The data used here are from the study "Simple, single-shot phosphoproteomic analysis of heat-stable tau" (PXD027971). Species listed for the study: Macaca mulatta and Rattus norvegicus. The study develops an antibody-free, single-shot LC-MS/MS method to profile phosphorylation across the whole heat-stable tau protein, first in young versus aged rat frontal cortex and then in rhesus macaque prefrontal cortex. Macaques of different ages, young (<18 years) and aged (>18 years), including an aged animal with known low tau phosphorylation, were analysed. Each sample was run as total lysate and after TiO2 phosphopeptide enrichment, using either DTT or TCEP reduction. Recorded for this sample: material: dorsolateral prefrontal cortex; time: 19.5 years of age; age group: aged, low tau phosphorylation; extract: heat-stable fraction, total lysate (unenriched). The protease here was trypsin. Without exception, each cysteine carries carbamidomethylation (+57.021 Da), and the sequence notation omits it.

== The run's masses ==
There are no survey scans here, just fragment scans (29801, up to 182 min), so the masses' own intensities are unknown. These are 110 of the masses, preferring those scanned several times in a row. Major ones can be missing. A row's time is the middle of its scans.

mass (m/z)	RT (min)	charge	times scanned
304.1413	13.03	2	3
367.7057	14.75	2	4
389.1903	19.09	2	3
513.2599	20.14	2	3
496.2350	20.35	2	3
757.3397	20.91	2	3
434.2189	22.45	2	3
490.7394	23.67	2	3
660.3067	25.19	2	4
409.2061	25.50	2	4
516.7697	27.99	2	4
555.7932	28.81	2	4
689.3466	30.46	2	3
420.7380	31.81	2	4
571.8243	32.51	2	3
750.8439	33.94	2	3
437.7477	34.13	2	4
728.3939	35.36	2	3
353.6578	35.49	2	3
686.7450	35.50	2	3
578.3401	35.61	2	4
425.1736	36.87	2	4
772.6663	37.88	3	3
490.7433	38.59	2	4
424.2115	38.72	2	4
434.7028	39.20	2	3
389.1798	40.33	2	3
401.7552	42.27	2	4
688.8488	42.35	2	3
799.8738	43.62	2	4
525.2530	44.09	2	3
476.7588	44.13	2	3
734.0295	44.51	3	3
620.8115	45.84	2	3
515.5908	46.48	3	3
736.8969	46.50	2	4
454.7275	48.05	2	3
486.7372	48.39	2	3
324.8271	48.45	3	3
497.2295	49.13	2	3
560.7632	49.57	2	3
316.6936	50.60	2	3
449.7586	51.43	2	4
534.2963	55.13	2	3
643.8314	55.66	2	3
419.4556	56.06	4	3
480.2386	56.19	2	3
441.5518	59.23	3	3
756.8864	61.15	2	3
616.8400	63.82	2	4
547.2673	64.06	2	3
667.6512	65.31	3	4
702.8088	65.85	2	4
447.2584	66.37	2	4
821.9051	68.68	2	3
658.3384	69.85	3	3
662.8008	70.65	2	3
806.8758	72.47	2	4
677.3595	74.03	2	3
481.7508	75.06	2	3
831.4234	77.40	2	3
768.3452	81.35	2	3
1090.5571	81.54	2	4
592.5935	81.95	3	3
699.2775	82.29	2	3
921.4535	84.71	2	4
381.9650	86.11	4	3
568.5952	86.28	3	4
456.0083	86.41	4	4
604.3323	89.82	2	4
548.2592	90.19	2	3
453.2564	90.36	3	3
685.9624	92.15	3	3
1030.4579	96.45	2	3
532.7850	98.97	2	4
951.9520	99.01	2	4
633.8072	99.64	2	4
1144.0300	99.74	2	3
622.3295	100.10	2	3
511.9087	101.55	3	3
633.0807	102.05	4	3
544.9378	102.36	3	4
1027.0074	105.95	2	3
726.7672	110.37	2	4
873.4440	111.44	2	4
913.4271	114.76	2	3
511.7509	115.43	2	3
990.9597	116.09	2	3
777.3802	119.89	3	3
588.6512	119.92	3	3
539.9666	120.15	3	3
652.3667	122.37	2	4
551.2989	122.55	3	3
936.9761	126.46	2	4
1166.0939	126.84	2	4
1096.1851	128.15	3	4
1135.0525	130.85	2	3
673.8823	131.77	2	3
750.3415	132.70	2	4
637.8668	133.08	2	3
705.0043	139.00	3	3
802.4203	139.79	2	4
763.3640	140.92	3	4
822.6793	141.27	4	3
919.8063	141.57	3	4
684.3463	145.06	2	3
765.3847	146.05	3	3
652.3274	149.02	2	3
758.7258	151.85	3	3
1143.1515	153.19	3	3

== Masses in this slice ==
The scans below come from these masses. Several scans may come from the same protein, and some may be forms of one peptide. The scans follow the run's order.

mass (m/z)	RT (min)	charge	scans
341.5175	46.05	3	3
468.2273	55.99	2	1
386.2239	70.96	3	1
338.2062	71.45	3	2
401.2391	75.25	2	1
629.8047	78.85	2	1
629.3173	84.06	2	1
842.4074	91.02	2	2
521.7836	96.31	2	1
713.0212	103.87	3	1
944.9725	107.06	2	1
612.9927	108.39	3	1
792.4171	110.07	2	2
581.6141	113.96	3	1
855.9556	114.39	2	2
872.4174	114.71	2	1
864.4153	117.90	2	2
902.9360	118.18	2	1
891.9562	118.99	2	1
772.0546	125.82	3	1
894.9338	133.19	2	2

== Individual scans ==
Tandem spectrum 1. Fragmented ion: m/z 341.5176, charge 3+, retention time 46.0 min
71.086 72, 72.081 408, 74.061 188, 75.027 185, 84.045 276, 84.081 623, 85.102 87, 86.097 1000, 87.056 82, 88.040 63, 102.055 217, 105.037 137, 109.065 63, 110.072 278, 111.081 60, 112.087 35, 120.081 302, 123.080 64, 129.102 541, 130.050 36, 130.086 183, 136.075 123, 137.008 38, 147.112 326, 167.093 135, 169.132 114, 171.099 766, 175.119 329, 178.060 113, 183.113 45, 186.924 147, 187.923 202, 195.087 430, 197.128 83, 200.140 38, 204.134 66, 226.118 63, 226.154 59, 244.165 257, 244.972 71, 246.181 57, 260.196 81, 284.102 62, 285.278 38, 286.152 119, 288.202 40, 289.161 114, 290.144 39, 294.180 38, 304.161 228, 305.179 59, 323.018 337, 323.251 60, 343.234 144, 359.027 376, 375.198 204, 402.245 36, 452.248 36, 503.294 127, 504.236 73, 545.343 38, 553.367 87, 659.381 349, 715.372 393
Peptide call: LGHPDTLNR - very strong, 98%
Assigned peaks:
74.061: T immonium
86.097: L/I immonium
87.056: N immonium
88.040: D immonium
110.072: H immonium
112.087: R-NH3 immonium
175.119: y1
289.161: y2
402.245: y3
503.294: y4
715.372: y6

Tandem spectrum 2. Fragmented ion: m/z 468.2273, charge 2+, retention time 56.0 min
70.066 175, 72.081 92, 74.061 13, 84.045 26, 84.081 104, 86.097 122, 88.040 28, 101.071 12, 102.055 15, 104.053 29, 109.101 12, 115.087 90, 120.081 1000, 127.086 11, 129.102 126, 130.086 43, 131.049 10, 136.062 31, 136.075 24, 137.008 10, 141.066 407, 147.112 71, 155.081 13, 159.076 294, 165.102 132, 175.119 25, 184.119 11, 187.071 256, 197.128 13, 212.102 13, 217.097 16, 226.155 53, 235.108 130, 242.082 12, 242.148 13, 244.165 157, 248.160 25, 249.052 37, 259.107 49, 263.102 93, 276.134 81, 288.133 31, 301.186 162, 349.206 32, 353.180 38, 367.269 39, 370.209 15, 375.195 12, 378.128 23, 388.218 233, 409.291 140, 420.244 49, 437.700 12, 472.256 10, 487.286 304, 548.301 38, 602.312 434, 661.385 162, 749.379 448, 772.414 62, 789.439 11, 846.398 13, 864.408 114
Peptide call: ADFDVSGPK - very strong, 99%
Assigned peaks:
70.066: P immonium
72.081: V immonium
84.081: K-NH3 immonium
88.040: D immonium
120.081: F immonium
127.086: int. GP-CO
129.102: y1-H2O
130.086: y1-NH3
147.112: y1
155.081: int. GP
159.076: a2
187.071: b2
226.155: y2-H2O
235.108: int. DF-CO
244.165: y2
263.102: int. DF
301.186: y3
370.209: y4-H2O
375.195: y7²⁺
378.128: int. DFD
388.218: y4
487.286: y5
602.312: y6
749.379: y7
846.398: y8-H2O
864.408: y8

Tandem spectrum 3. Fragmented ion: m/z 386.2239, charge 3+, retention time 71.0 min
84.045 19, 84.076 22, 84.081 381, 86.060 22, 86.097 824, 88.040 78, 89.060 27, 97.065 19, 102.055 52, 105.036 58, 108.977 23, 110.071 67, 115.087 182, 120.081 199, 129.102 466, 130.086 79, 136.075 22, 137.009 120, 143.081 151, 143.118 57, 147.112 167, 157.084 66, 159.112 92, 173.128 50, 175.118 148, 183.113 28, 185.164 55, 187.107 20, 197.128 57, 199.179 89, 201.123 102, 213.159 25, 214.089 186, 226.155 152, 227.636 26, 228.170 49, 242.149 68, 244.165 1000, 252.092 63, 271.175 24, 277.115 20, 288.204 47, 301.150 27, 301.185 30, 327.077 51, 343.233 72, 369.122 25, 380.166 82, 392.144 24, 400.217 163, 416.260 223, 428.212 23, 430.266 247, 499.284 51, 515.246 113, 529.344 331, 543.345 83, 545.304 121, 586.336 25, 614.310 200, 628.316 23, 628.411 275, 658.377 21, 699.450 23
Peptide call: VKGDVDLSVPK - very strong, 99%
Assigned peaks:
84.081: K-NH3 immonium
86.097: L/I immonium
88.040: D immonium
129.102: y1-H2O
130.086: y1-NH3
147.112: y1
226.155: y2-H2O
228.170: b2
244.165: y2
301.150: int. KGD
343.233: y3
400.217: b4
430.266: y4
499.284: b5
543.345: y5
614.310: b6
658.377: y6

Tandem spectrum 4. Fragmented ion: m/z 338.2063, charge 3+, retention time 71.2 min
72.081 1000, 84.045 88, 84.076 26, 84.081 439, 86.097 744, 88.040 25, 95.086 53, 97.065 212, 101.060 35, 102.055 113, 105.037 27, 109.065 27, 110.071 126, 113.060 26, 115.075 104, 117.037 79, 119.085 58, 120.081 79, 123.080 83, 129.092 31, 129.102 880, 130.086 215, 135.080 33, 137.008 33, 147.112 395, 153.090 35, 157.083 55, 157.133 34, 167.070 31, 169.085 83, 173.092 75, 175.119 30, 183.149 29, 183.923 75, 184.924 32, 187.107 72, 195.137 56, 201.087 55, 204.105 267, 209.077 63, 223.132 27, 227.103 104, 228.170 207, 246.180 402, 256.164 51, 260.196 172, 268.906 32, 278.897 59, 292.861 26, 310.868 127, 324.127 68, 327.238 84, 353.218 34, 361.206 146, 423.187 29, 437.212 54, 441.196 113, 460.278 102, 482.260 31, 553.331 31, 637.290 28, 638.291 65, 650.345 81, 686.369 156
Peptide call: VKVPEVDVK - very strong, 99%
Assigned peaks:
72.081: V immonium
84.045: E-H2O immonium
84.081: K-NH3 immonium
88.040: D immonium
102.055: E immonium
129.102: y1-H2O
130.086: y1-NH3
147.112: y1
228.170: b2
246.180: y2
327.238: b3
361.206: y3
441.196: int. PEVD
460.278: y4
553.331: b5
686.369: y6

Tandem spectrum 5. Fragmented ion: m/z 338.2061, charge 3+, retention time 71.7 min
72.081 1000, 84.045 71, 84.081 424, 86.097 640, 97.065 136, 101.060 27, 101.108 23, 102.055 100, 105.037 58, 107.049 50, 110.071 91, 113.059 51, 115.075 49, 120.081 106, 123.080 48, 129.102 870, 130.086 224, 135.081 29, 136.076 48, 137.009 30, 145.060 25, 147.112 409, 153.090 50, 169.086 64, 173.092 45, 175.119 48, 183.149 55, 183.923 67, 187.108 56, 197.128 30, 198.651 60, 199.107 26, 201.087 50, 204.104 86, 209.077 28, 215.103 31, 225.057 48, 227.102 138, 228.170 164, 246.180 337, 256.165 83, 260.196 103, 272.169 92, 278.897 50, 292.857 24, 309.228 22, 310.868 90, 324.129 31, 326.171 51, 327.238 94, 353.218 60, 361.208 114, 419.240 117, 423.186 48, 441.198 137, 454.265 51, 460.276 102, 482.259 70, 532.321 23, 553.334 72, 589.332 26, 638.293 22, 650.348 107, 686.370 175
The same precursor as scan 4. The peaks in common include scan 4's b2, b3, b5, y1, y2, y3, y4 and y6.
Peptide call: VKVPEVDVK - very strong, 99%
Assigned peaks:
72.081: V immonium
84.045: E-H2O immonium
84.081: K-NH3 immonium
101.108: K immonium
102.055: E immonium
129.102: y1-H2O
130.086: y1-NH3
147.112: y1
228.170: b2
246.180: y2
309.228: b3-H2O
326.171: int. VPE
327.238: b3
361.208: y3
441.198: int. PEVD
454.265: int. KVPE
460.276: y4
553.334: b5
686.370: y6

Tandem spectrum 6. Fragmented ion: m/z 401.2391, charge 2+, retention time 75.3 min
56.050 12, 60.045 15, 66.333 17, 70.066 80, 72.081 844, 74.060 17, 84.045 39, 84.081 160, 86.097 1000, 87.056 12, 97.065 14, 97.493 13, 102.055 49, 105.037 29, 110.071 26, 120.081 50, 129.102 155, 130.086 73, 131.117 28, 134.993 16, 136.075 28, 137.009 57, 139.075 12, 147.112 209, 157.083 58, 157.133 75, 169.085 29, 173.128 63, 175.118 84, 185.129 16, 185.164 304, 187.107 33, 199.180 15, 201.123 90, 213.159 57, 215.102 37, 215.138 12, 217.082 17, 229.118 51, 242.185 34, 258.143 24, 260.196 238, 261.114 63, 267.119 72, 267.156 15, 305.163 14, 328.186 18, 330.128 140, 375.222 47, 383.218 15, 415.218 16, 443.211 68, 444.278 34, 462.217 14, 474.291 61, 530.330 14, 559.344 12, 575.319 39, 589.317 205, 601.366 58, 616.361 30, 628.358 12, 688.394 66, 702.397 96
Peptide call: VLDVDIK - very strong, 99%
Assigned peaks:
72.081: V immonium
84.081: K-NH3 immonium
86.097: L/I immonium
129.102: y1-H2O
130.086: y1-NH3
147.112: y1
185.164: a2
187.107: int. DV-CO
201.123: int. LD-CO
213.159: b2
215.102: int. DV
229.118: int. LD
242.185: y2-H2O
260.196: y2
328.186: b3
330.128: int. DVD
375.222: y3
443.211: int. LDVD
474.291: y4
589.317: y5
702.397: y6

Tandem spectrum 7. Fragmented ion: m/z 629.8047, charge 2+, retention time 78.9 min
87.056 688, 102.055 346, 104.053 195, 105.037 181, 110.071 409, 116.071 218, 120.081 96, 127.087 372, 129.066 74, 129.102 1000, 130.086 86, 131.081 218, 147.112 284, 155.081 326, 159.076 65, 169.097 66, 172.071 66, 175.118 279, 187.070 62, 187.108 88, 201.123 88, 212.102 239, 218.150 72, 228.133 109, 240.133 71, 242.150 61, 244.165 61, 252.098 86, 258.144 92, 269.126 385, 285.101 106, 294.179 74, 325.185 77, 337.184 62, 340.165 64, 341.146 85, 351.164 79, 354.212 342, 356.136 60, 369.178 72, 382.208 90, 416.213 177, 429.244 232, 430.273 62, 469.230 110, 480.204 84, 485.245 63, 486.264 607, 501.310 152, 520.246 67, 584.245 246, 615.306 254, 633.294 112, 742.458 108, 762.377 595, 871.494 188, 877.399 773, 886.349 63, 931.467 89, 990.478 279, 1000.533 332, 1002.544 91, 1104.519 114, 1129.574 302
Peptide call: GPNLDFEGPNAK - very strong, 99%
Assigned peaks:
87.056: N immonium
102.055: E immonium
120.081: F immonium
127.087: a2
129.102: y1-H2O
130.086: y1-NH3
147.112: y1
155.081: b2
201.123: y2-NH3
218.150: y2
252.098: b3-NH3
269.126: b3
325.185: int. PNL
354.212: a4
382.208: b4
429.244: y4
480.204: b5-NH3
486.264: y5
615.306: y6
762.377: y7
877.399: y8
990.478: y9
1104.519: y10

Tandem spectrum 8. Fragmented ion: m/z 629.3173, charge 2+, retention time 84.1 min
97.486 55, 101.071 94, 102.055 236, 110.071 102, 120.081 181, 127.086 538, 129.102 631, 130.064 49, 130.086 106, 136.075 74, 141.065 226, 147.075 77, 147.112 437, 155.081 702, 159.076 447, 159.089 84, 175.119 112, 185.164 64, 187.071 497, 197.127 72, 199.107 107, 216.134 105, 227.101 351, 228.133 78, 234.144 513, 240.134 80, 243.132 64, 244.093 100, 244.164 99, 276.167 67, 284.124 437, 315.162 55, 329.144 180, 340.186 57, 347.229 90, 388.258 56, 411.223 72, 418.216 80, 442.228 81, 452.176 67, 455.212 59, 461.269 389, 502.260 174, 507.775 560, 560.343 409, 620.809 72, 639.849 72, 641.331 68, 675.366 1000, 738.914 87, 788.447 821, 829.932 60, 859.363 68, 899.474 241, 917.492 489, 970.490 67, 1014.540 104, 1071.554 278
Peptide call: GEGPELDVNLSK - very strong, 99%
Assigned peaks:
102.055: E immonium
127.086: int. GP-CO
129.102: y1-H2O
130.086: y1-NH3
147.112: y1
155.081: int. GP
159.076: a2
187.071: b2
199.107: int. PE-CO
216.134: y2-H2O
227.101: int. PE
228.133: int. NL
234.144: y2
243.132: int. EL
244.093: b3
284.124: int. EGP
329.144: int. DVN
340.186: int. PEL
347.229: y3
442.228: int. LDVN
452.176: b5-H2O
455.212: int. PELD
461.269: y4
507.775: y9²⁺
560.343: y5
620.809: prec-NH3²⁺
675.366: y6
788.447: y7
899.474: y8-H2O
917.492: y8
1014.540: y9

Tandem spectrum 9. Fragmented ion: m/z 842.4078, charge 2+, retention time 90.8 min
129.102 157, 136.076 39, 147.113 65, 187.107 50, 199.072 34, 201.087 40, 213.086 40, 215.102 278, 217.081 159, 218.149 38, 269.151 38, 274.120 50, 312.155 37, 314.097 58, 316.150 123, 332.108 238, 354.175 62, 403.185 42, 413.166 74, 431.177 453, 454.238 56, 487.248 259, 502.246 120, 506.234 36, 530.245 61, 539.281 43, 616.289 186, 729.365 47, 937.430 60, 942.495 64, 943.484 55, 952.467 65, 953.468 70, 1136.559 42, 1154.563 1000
Peptide call: VDTDVPDVNIEGPDAK - very strong, 99%
Assigned peaks:
129.102: y1-H2O
147.113: y1
187.107: a2
199.072: int. DT-H2O
213.086: int. PD
215.102: b2
217.081: int. DT
218.149: y2
312.155: int. DVP
314.097: int. DTD-H2O
316.150: b3
332.108: int. DTD
403.185: a4
413.166: b4-H2O
431.177: b4
487.248: y5
502.246: a5
530.245: b5
539.281: int. PDVNI
616.289: y6
937.430: b9-H2O
942.495: y9
1136.559: y11-H2O
1154.563: y11

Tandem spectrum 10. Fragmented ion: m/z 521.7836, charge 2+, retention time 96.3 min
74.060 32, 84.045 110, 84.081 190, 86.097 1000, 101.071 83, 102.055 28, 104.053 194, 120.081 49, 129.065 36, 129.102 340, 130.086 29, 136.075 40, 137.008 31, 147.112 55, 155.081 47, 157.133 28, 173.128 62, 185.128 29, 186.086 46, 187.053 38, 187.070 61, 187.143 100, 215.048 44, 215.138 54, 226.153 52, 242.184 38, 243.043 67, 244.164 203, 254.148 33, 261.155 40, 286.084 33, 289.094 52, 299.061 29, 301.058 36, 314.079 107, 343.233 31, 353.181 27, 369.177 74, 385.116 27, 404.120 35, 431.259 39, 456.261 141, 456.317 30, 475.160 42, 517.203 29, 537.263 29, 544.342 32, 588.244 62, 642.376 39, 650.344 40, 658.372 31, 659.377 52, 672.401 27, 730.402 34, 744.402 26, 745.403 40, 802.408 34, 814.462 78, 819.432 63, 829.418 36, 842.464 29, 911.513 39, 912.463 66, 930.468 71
Peptide call: MPGVDISVPK - very strong, 99%
Assigned peaks:
84.081: K-NH3 immonium
86.097: L/I immonium
104.053: M immonium
129.102: y1-H2O
130.086: y1-NH3
147.112: y1
226.153: y2-H2O
244.164: y2
254.148: int. PGV
343.233: y3
369.177: int. PGVD
456.261: y9²⁺
658.372: y6
814.462: y8
911.513: y9

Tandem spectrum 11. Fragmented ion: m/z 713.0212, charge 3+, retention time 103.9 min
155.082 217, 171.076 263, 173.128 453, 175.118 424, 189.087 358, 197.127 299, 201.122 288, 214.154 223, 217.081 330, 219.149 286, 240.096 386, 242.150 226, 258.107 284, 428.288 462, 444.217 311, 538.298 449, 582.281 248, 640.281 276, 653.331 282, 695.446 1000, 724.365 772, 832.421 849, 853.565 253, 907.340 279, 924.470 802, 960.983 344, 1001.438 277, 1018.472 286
Peptide call: TDGSISGDRQPVTVADYISR - strong, 90%
Assigned peaks:
173.128: int. SI-CO
175.118: y1
189.087: a2
197.127: int. PV
201.122: int. SI
217.081: b2
538.298: y4
653.331: y5
724.365: y6
832.421: y15²⁺
924.470: y8
960.983: y18²⁺

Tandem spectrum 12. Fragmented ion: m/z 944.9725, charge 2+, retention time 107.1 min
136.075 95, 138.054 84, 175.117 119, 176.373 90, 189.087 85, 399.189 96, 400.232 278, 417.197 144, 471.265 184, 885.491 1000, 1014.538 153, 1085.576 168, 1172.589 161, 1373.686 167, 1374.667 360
Peptide call: TSLDVSNSAEPGFLAPGAR - very strong, 99%
Assigned peaks:
175.117: y1
189.087: b2
399.189: b4-H2O
400.232: y4
417.197: b4
471.265: y5
885.491: y9
1014.538: y10
1085.576: y11
1172.589: y12
1373.686: y14

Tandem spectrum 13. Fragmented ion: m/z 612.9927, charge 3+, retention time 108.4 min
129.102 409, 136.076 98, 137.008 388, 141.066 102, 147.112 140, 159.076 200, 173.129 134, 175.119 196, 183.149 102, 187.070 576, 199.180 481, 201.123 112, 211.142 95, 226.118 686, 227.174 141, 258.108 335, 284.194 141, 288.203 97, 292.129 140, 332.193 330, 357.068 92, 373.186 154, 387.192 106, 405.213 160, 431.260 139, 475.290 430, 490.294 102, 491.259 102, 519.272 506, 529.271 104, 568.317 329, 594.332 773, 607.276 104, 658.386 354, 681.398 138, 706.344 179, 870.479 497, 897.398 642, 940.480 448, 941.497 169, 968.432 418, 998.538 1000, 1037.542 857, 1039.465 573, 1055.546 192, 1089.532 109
Peptide call: LPQFGVSAPGSDLHVNAK - strong, 90%
Assigned peaks:
129.102: y1-H2O
147.112: y1
183.149: a2
201.123: y2-NH3
211.142: b2
226.118: int. APG
332.193: y3
373.186: int. PQF
431.260: y4
519.272: y10²⁺
529.271: int. PQFGV
568.317: y5
681.398: y6
940.480: y9
1037.542: y10

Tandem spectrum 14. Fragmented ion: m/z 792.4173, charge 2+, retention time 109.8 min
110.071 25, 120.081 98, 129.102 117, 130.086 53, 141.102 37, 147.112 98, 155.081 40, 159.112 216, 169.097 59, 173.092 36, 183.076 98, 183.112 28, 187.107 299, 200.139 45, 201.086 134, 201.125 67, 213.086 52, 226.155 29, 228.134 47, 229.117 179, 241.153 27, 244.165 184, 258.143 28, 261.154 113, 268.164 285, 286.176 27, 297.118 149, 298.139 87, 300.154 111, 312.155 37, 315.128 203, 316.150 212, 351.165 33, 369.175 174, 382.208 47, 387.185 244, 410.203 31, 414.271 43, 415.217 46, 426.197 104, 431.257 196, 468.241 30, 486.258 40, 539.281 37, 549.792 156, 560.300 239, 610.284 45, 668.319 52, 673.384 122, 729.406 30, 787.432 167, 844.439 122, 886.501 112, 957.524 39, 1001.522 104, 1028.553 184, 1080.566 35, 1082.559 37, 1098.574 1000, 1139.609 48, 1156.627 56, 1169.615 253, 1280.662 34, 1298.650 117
Peptide call: VSVEAPDVNIEGLGGK - very strong, 99%
Assigned peaks:
129.102: y1-H2O
130.086: y1-NH3
147.112: y1
159.112: a2
169.097: b2-H2O
173.092: int. EA-CO
183.076: int. EA-H2O
187.107: b2
200.139: int. NI-CO
201.086: int. EA
213.086: int. PD
228.134: int. NI
229.117: int. VE
261.154: y3
268.164: b3-H2O
286.176: b3
298.139: int. EAP
300.154: int. VEA
312.155: int. PDV
316.150: int. SVE
387.185: int. SVEA
415.217: b4
426.197: int. PDVN
431.257: y5
468.241: b5-H2O
486.258: b5
539.281: int. PDVNI
549.792: y11²⁺
560.300: y6
668.319: int. PDVNIE
673.384: y7
787.432: y8
886.501: y9
1001.522: y10
1080.566: y11-H2O
1098.574: y11
1169.615: y12
1280.662: y13-H2O
1298.650: y13

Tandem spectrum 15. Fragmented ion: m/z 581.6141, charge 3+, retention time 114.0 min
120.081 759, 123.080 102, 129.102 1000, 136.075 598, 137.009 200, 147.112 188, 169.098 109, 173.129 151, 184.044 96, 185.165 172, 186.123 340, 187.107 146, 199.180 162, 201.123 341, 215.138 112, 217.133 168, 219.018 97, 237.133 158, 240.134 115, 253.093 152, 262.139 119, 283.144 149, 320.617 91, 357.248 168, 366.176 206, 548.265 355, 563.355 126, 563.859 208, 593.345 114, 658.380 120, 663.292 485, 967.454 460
Peptide call: IIDHIMEDLDTNADK - strong, 90%
Assigned peaks:
129.102: y1-H2O
147.112: y1
199.180: a2
240.134: b4²⁺
262.139: y2
366.176: int. IDH
548.265: y5
663.292: y6
967.454: b8

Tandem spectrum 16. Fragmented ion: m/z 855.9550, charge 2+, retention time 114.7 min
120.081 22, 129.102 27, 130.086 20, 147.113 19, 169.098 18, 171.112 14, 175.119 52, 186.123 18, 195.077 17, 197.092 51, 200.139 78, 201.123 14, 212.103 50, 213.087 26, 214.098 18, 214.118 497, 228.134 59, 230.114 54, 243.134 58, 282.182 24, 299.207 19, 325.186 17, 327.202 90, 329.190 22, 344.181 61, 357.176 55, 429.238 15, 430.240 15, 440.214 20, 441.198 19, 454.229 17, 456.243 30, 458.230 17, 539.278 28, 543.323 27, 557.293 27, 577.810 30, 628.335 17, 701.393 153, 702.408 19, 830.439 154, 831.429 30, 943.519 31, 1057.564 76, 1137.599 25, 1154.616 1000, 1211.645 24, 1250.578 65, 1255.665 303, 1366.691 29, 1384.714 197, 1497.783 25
Peptide call: VNIETPNLEGTLTGPR - very strong, 99%
Assigned peaks:
175.119: y1
186.123: a2
197.092: b2-NH3
200.139: int. NI-CO
212.103: int. PN
214.118: b2
228.134: int. NI
243.134: int. IE
299.207: a3
325.186: int. PNL
327.202: b3
329.190: y3
344.181: int. IET
357.176: int. NIE
430.240: y4
454.229: int. PNLE
456.243: b4
539.278: b5-H2O
543.323: y5
557.293: b5
577.810: y11²⁺
628.335: y12²⁺
701.393: y7
830.439: y8
943.519: y9
1057.564: y10
1137.599: y11-NH3
1154.616: y11
1255.665: y12
1366.691: y13-H2O
1384.714: y13
1497.783: y14

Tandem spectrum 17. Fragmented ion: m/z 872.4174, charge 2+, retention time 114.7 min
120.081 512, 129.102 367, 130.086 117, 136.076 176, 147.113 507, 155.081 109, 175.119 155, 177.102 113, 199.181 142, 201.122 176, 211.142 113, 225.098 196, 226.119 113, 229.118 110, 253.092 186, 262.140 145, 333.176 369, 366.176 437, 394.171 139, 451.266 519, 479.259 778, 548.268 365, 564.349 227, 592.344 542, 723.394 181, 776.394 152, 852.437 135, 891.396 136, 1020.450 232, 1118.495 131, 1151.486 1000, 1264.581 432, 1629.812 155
Peptide call: IIDHIMEDLDTNADK as its M+1 isotope - very strong, 99%
Assigned peaks:
129.102: y1-H2O
130.086: y1-NH3
147.113: y1
199.181: a2
201.122: int. ID-CO
225.098: int. DH-CO
229.118: int. ID
253.092: int. DH
262.140: y2
333.176: y3
366.176: int. IDH
451.266: a4
479.259: b4
548.268: y5
564.349: a5
592.344: b5
723.394: b6
852.437: b7
891.396: y8
1020.450: y9
1151.486: y10
1264.581: y11

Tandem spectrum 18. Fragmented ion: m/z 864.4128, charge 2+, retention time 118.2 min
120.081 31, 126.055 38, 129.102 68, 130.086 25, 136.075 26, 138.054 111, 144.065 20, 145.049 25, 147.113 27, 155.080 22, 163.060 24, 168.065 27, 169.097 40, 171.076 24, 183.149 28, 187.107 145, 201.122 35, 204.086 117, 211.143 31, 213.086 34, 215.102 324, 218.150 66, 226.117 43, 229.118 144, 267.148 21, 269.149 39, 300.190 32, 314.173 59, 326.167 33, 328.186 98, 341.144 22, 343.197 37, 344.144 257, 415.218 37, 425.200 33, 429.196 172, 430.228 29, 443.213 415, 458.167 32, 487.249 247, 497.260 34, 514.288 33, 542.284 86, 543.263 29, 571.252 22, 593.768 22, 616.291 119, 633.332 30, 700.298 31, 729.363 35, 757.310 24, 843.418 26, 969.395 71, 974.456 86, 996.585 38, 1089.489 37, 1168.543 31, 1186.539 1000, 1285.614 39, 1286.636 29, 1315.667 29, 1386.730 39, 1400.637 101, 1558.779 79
Peptide call: VDIDVPDMNIEGPDAK - very strong, 99%
Assigned peaks:
129.102: y1-H2O
130.086: y1-NH3
147.113: y1
155.080: int. GP
187.107: a2
201.122: y2-NH3
213.086: int. PD
215.102: b2
218.150: y2
229.118: int. DI
300.190: a3
328.186: b3
341.144: int. GPDA
344.144: int. DID
415.218: a4
425.200: b4-H2O
430.228: y4
443.213: b4
458.167: int. PDMN
487.249: y5
514.288: a5
542.284: b5
571.252: int. PDMNI
593.768: y11²⁺
616.291: y6
700.298: int. PDMNIE
843.418: y8
974.456: y9
1089.489: y10
1186.539: y11
1285.614: y12
1400.637: y13

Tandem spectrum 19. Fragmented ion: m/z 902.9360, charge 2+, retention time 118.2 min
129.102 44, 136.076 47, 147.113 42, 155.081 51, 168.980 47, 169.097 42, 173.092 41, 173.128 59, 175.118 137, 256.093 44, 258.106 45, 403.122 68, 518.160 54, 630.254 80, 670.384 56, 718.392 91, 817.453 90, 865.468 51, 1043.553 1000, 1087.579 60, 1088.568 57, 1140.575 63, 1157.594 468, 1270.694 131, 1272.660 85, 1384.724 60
Peptide call: ESGM[Oxidation]NLNPEVEGMLIR - strong, 90%
Assigned peaks:
175.118: y1
256.093: b3-H2O
403.122: b4-H2O
518.160: b5-NH3
630.254: b6-H2O
718.392: y6
817.453: y7
1043.553: y9
1140.575: y10-NH3
1157.594: y10
1270.694: y11
1384.724: y12

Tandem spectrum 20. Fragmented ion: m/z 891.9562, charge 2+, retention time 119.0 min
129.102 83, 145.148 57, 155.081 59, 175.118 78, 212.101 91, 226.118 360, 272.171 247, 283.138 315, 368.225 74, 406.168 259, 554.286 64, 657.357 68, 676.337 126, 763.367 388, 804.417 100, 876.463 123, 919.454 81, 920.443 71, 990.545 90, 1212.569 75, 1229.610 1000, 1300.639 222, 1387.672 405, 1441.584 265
Peptide call: GPQISAPNVDFNLEGPK - very strong, 99%
Assigned peaks:
129.102: y1-H2O
155.081: b2
212.101: int. PN
226.118: int. PQ
283.138: b3
554.286: b6
657.357: y6
804.417: y7
919.454: y8
1212.569: y11-NH3
1229.610: y11
1300.639: y12
1387.672: y13

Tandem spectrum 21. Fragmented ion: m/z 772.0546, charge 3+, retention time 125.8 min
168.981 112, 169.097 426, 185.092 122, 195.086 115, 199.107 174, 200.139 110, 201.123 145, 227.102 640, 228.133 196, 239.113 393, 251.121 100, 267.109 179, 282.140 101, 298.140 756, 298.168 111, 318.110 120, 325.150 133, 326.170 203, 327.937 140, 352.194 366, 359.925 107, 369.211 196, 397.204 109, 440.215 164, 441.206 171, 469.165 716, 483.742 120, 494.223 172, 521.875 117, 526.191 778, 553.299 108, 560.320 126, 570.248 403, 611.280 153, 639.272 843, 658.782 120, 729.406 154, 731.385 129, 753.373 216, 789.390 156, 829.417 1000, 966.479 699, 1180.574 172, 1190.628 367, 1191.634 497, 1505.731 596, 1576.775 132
Peptide call: APEVNLNAPEVDVHGPDWNLK - strong, 90%
Assigned peaks:
169.097: b2
298.140: b3
326.170: int. PEV
369.211: a4
397.204: b4
440.215: int. PEVN
483.742: y8²⁺
494.223: b5-NH3
553.299: int. PEVNL
560.320: y4
753.373: y13²⁺
829.417: y7
966.479: y8
1180.574: y10
1505.731: y13
1576.775: y14

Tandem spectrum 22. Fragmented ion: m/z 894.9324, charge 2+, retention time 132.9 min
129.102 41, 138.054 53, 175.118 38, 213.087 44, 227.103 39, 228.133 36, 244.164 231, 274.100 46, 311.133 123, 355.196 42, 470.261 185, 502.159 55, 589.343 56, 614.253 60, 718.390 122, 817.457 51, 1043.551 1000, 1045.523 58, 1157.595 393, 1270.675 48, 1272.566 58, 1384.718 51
Relative to scan 19, this peptide measures about 16.01 Da lighter. Recurring here: that scan's y1, y6, y7, y9, y10, y11 and y12.
Peptide call: ESGMNLNPEVEGMLIR - very strong, 99%
Assigned peaks:
175.118: y1
227.103: int. PE
228.133: int. NL
274.100: b3
502.159: b5-NH3
589.343: y5
614.253: b6-H2O
718.390: y6
817.457: y7
1043.551: y9
1157.595: y10
1270.675: y11
1384.718: y12

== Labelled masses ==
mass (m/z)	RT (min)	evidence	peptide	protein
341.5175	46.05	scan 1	LGHPDTLNR	S100A9
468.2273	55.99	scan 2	ADFDVSGPK	AHNAK
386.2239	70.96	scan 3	VKGDVDLSVPK	AHNAK
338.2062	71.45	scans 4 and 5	VKVPEVDVK	AHNAK
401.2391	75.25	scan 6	VLDVDIK	AHNAK
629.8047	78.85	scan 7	GPNLDFEGPNAK	AHNAK
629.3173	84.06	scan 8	GEGPELDVNLSK	AHNAK
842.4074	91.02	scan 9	VDTDVPDVNIEGPDAK	AHNAK
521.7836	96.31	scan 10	MPGVDISVPK	AHNAK
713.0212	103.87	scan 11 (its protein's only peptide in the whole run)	TDGSISGDRQPVTVADYISR	FXR2 (rests on one peptide)
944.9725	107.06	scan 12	TSLDVSNSAEPGFLAPGAR	NAV1
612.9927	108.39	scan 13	LPQFGVSAPGSDLHVNAK	AHNAK
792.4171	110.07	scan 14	VSVEAPDVNIEGLGGK	AHNAK
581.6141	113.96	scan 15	IIDHIMEDLDTNADK	S100A9
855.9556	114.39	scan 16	VNIETPNLEGTLTGPR	AHNAK
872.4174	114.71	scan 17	IIDHIMEDLDTNADK as its M+1 isotope	S100A9
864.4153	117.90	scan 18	VDIDVPDMNIEGPDAK	AHNAK
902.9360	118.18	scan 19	ESGM[Oxidation]NLNPEVEGMLIR	MRRF
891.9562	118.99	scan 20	GPQISAPNVDFNLEGPK	AHNAK
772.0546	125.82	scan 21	APEVNLNAPEVDVHGPDWNLK	AHNAK
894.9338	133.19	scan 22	ESGMNLNPEVEGMLIR	MRRF

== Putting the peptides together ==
- Scans 1, 15 and 17: 2 peptides of Protein S100 (S100A9, F7F8G8). These scans cover residues 26-34 and 58-72 of its 114 residues.
- Scans 2, 3, 4, 5, 6, 7, 8, 9, 10, 13, 14, 16, 18, 20 and 21: 14 peptides of AHNAK nucleoprotein (AHNAK, F6S2X3). These scans cover residues 543-558, 600-608, 666-681, 1016-1027, 1212-1222, 1357-1363, 3121-3136, 3388-3408, 4150-4158, 4751-4766, 4822-4833, 5080-5089, 5343-5360 and 5379-5395 of its 5825 residues.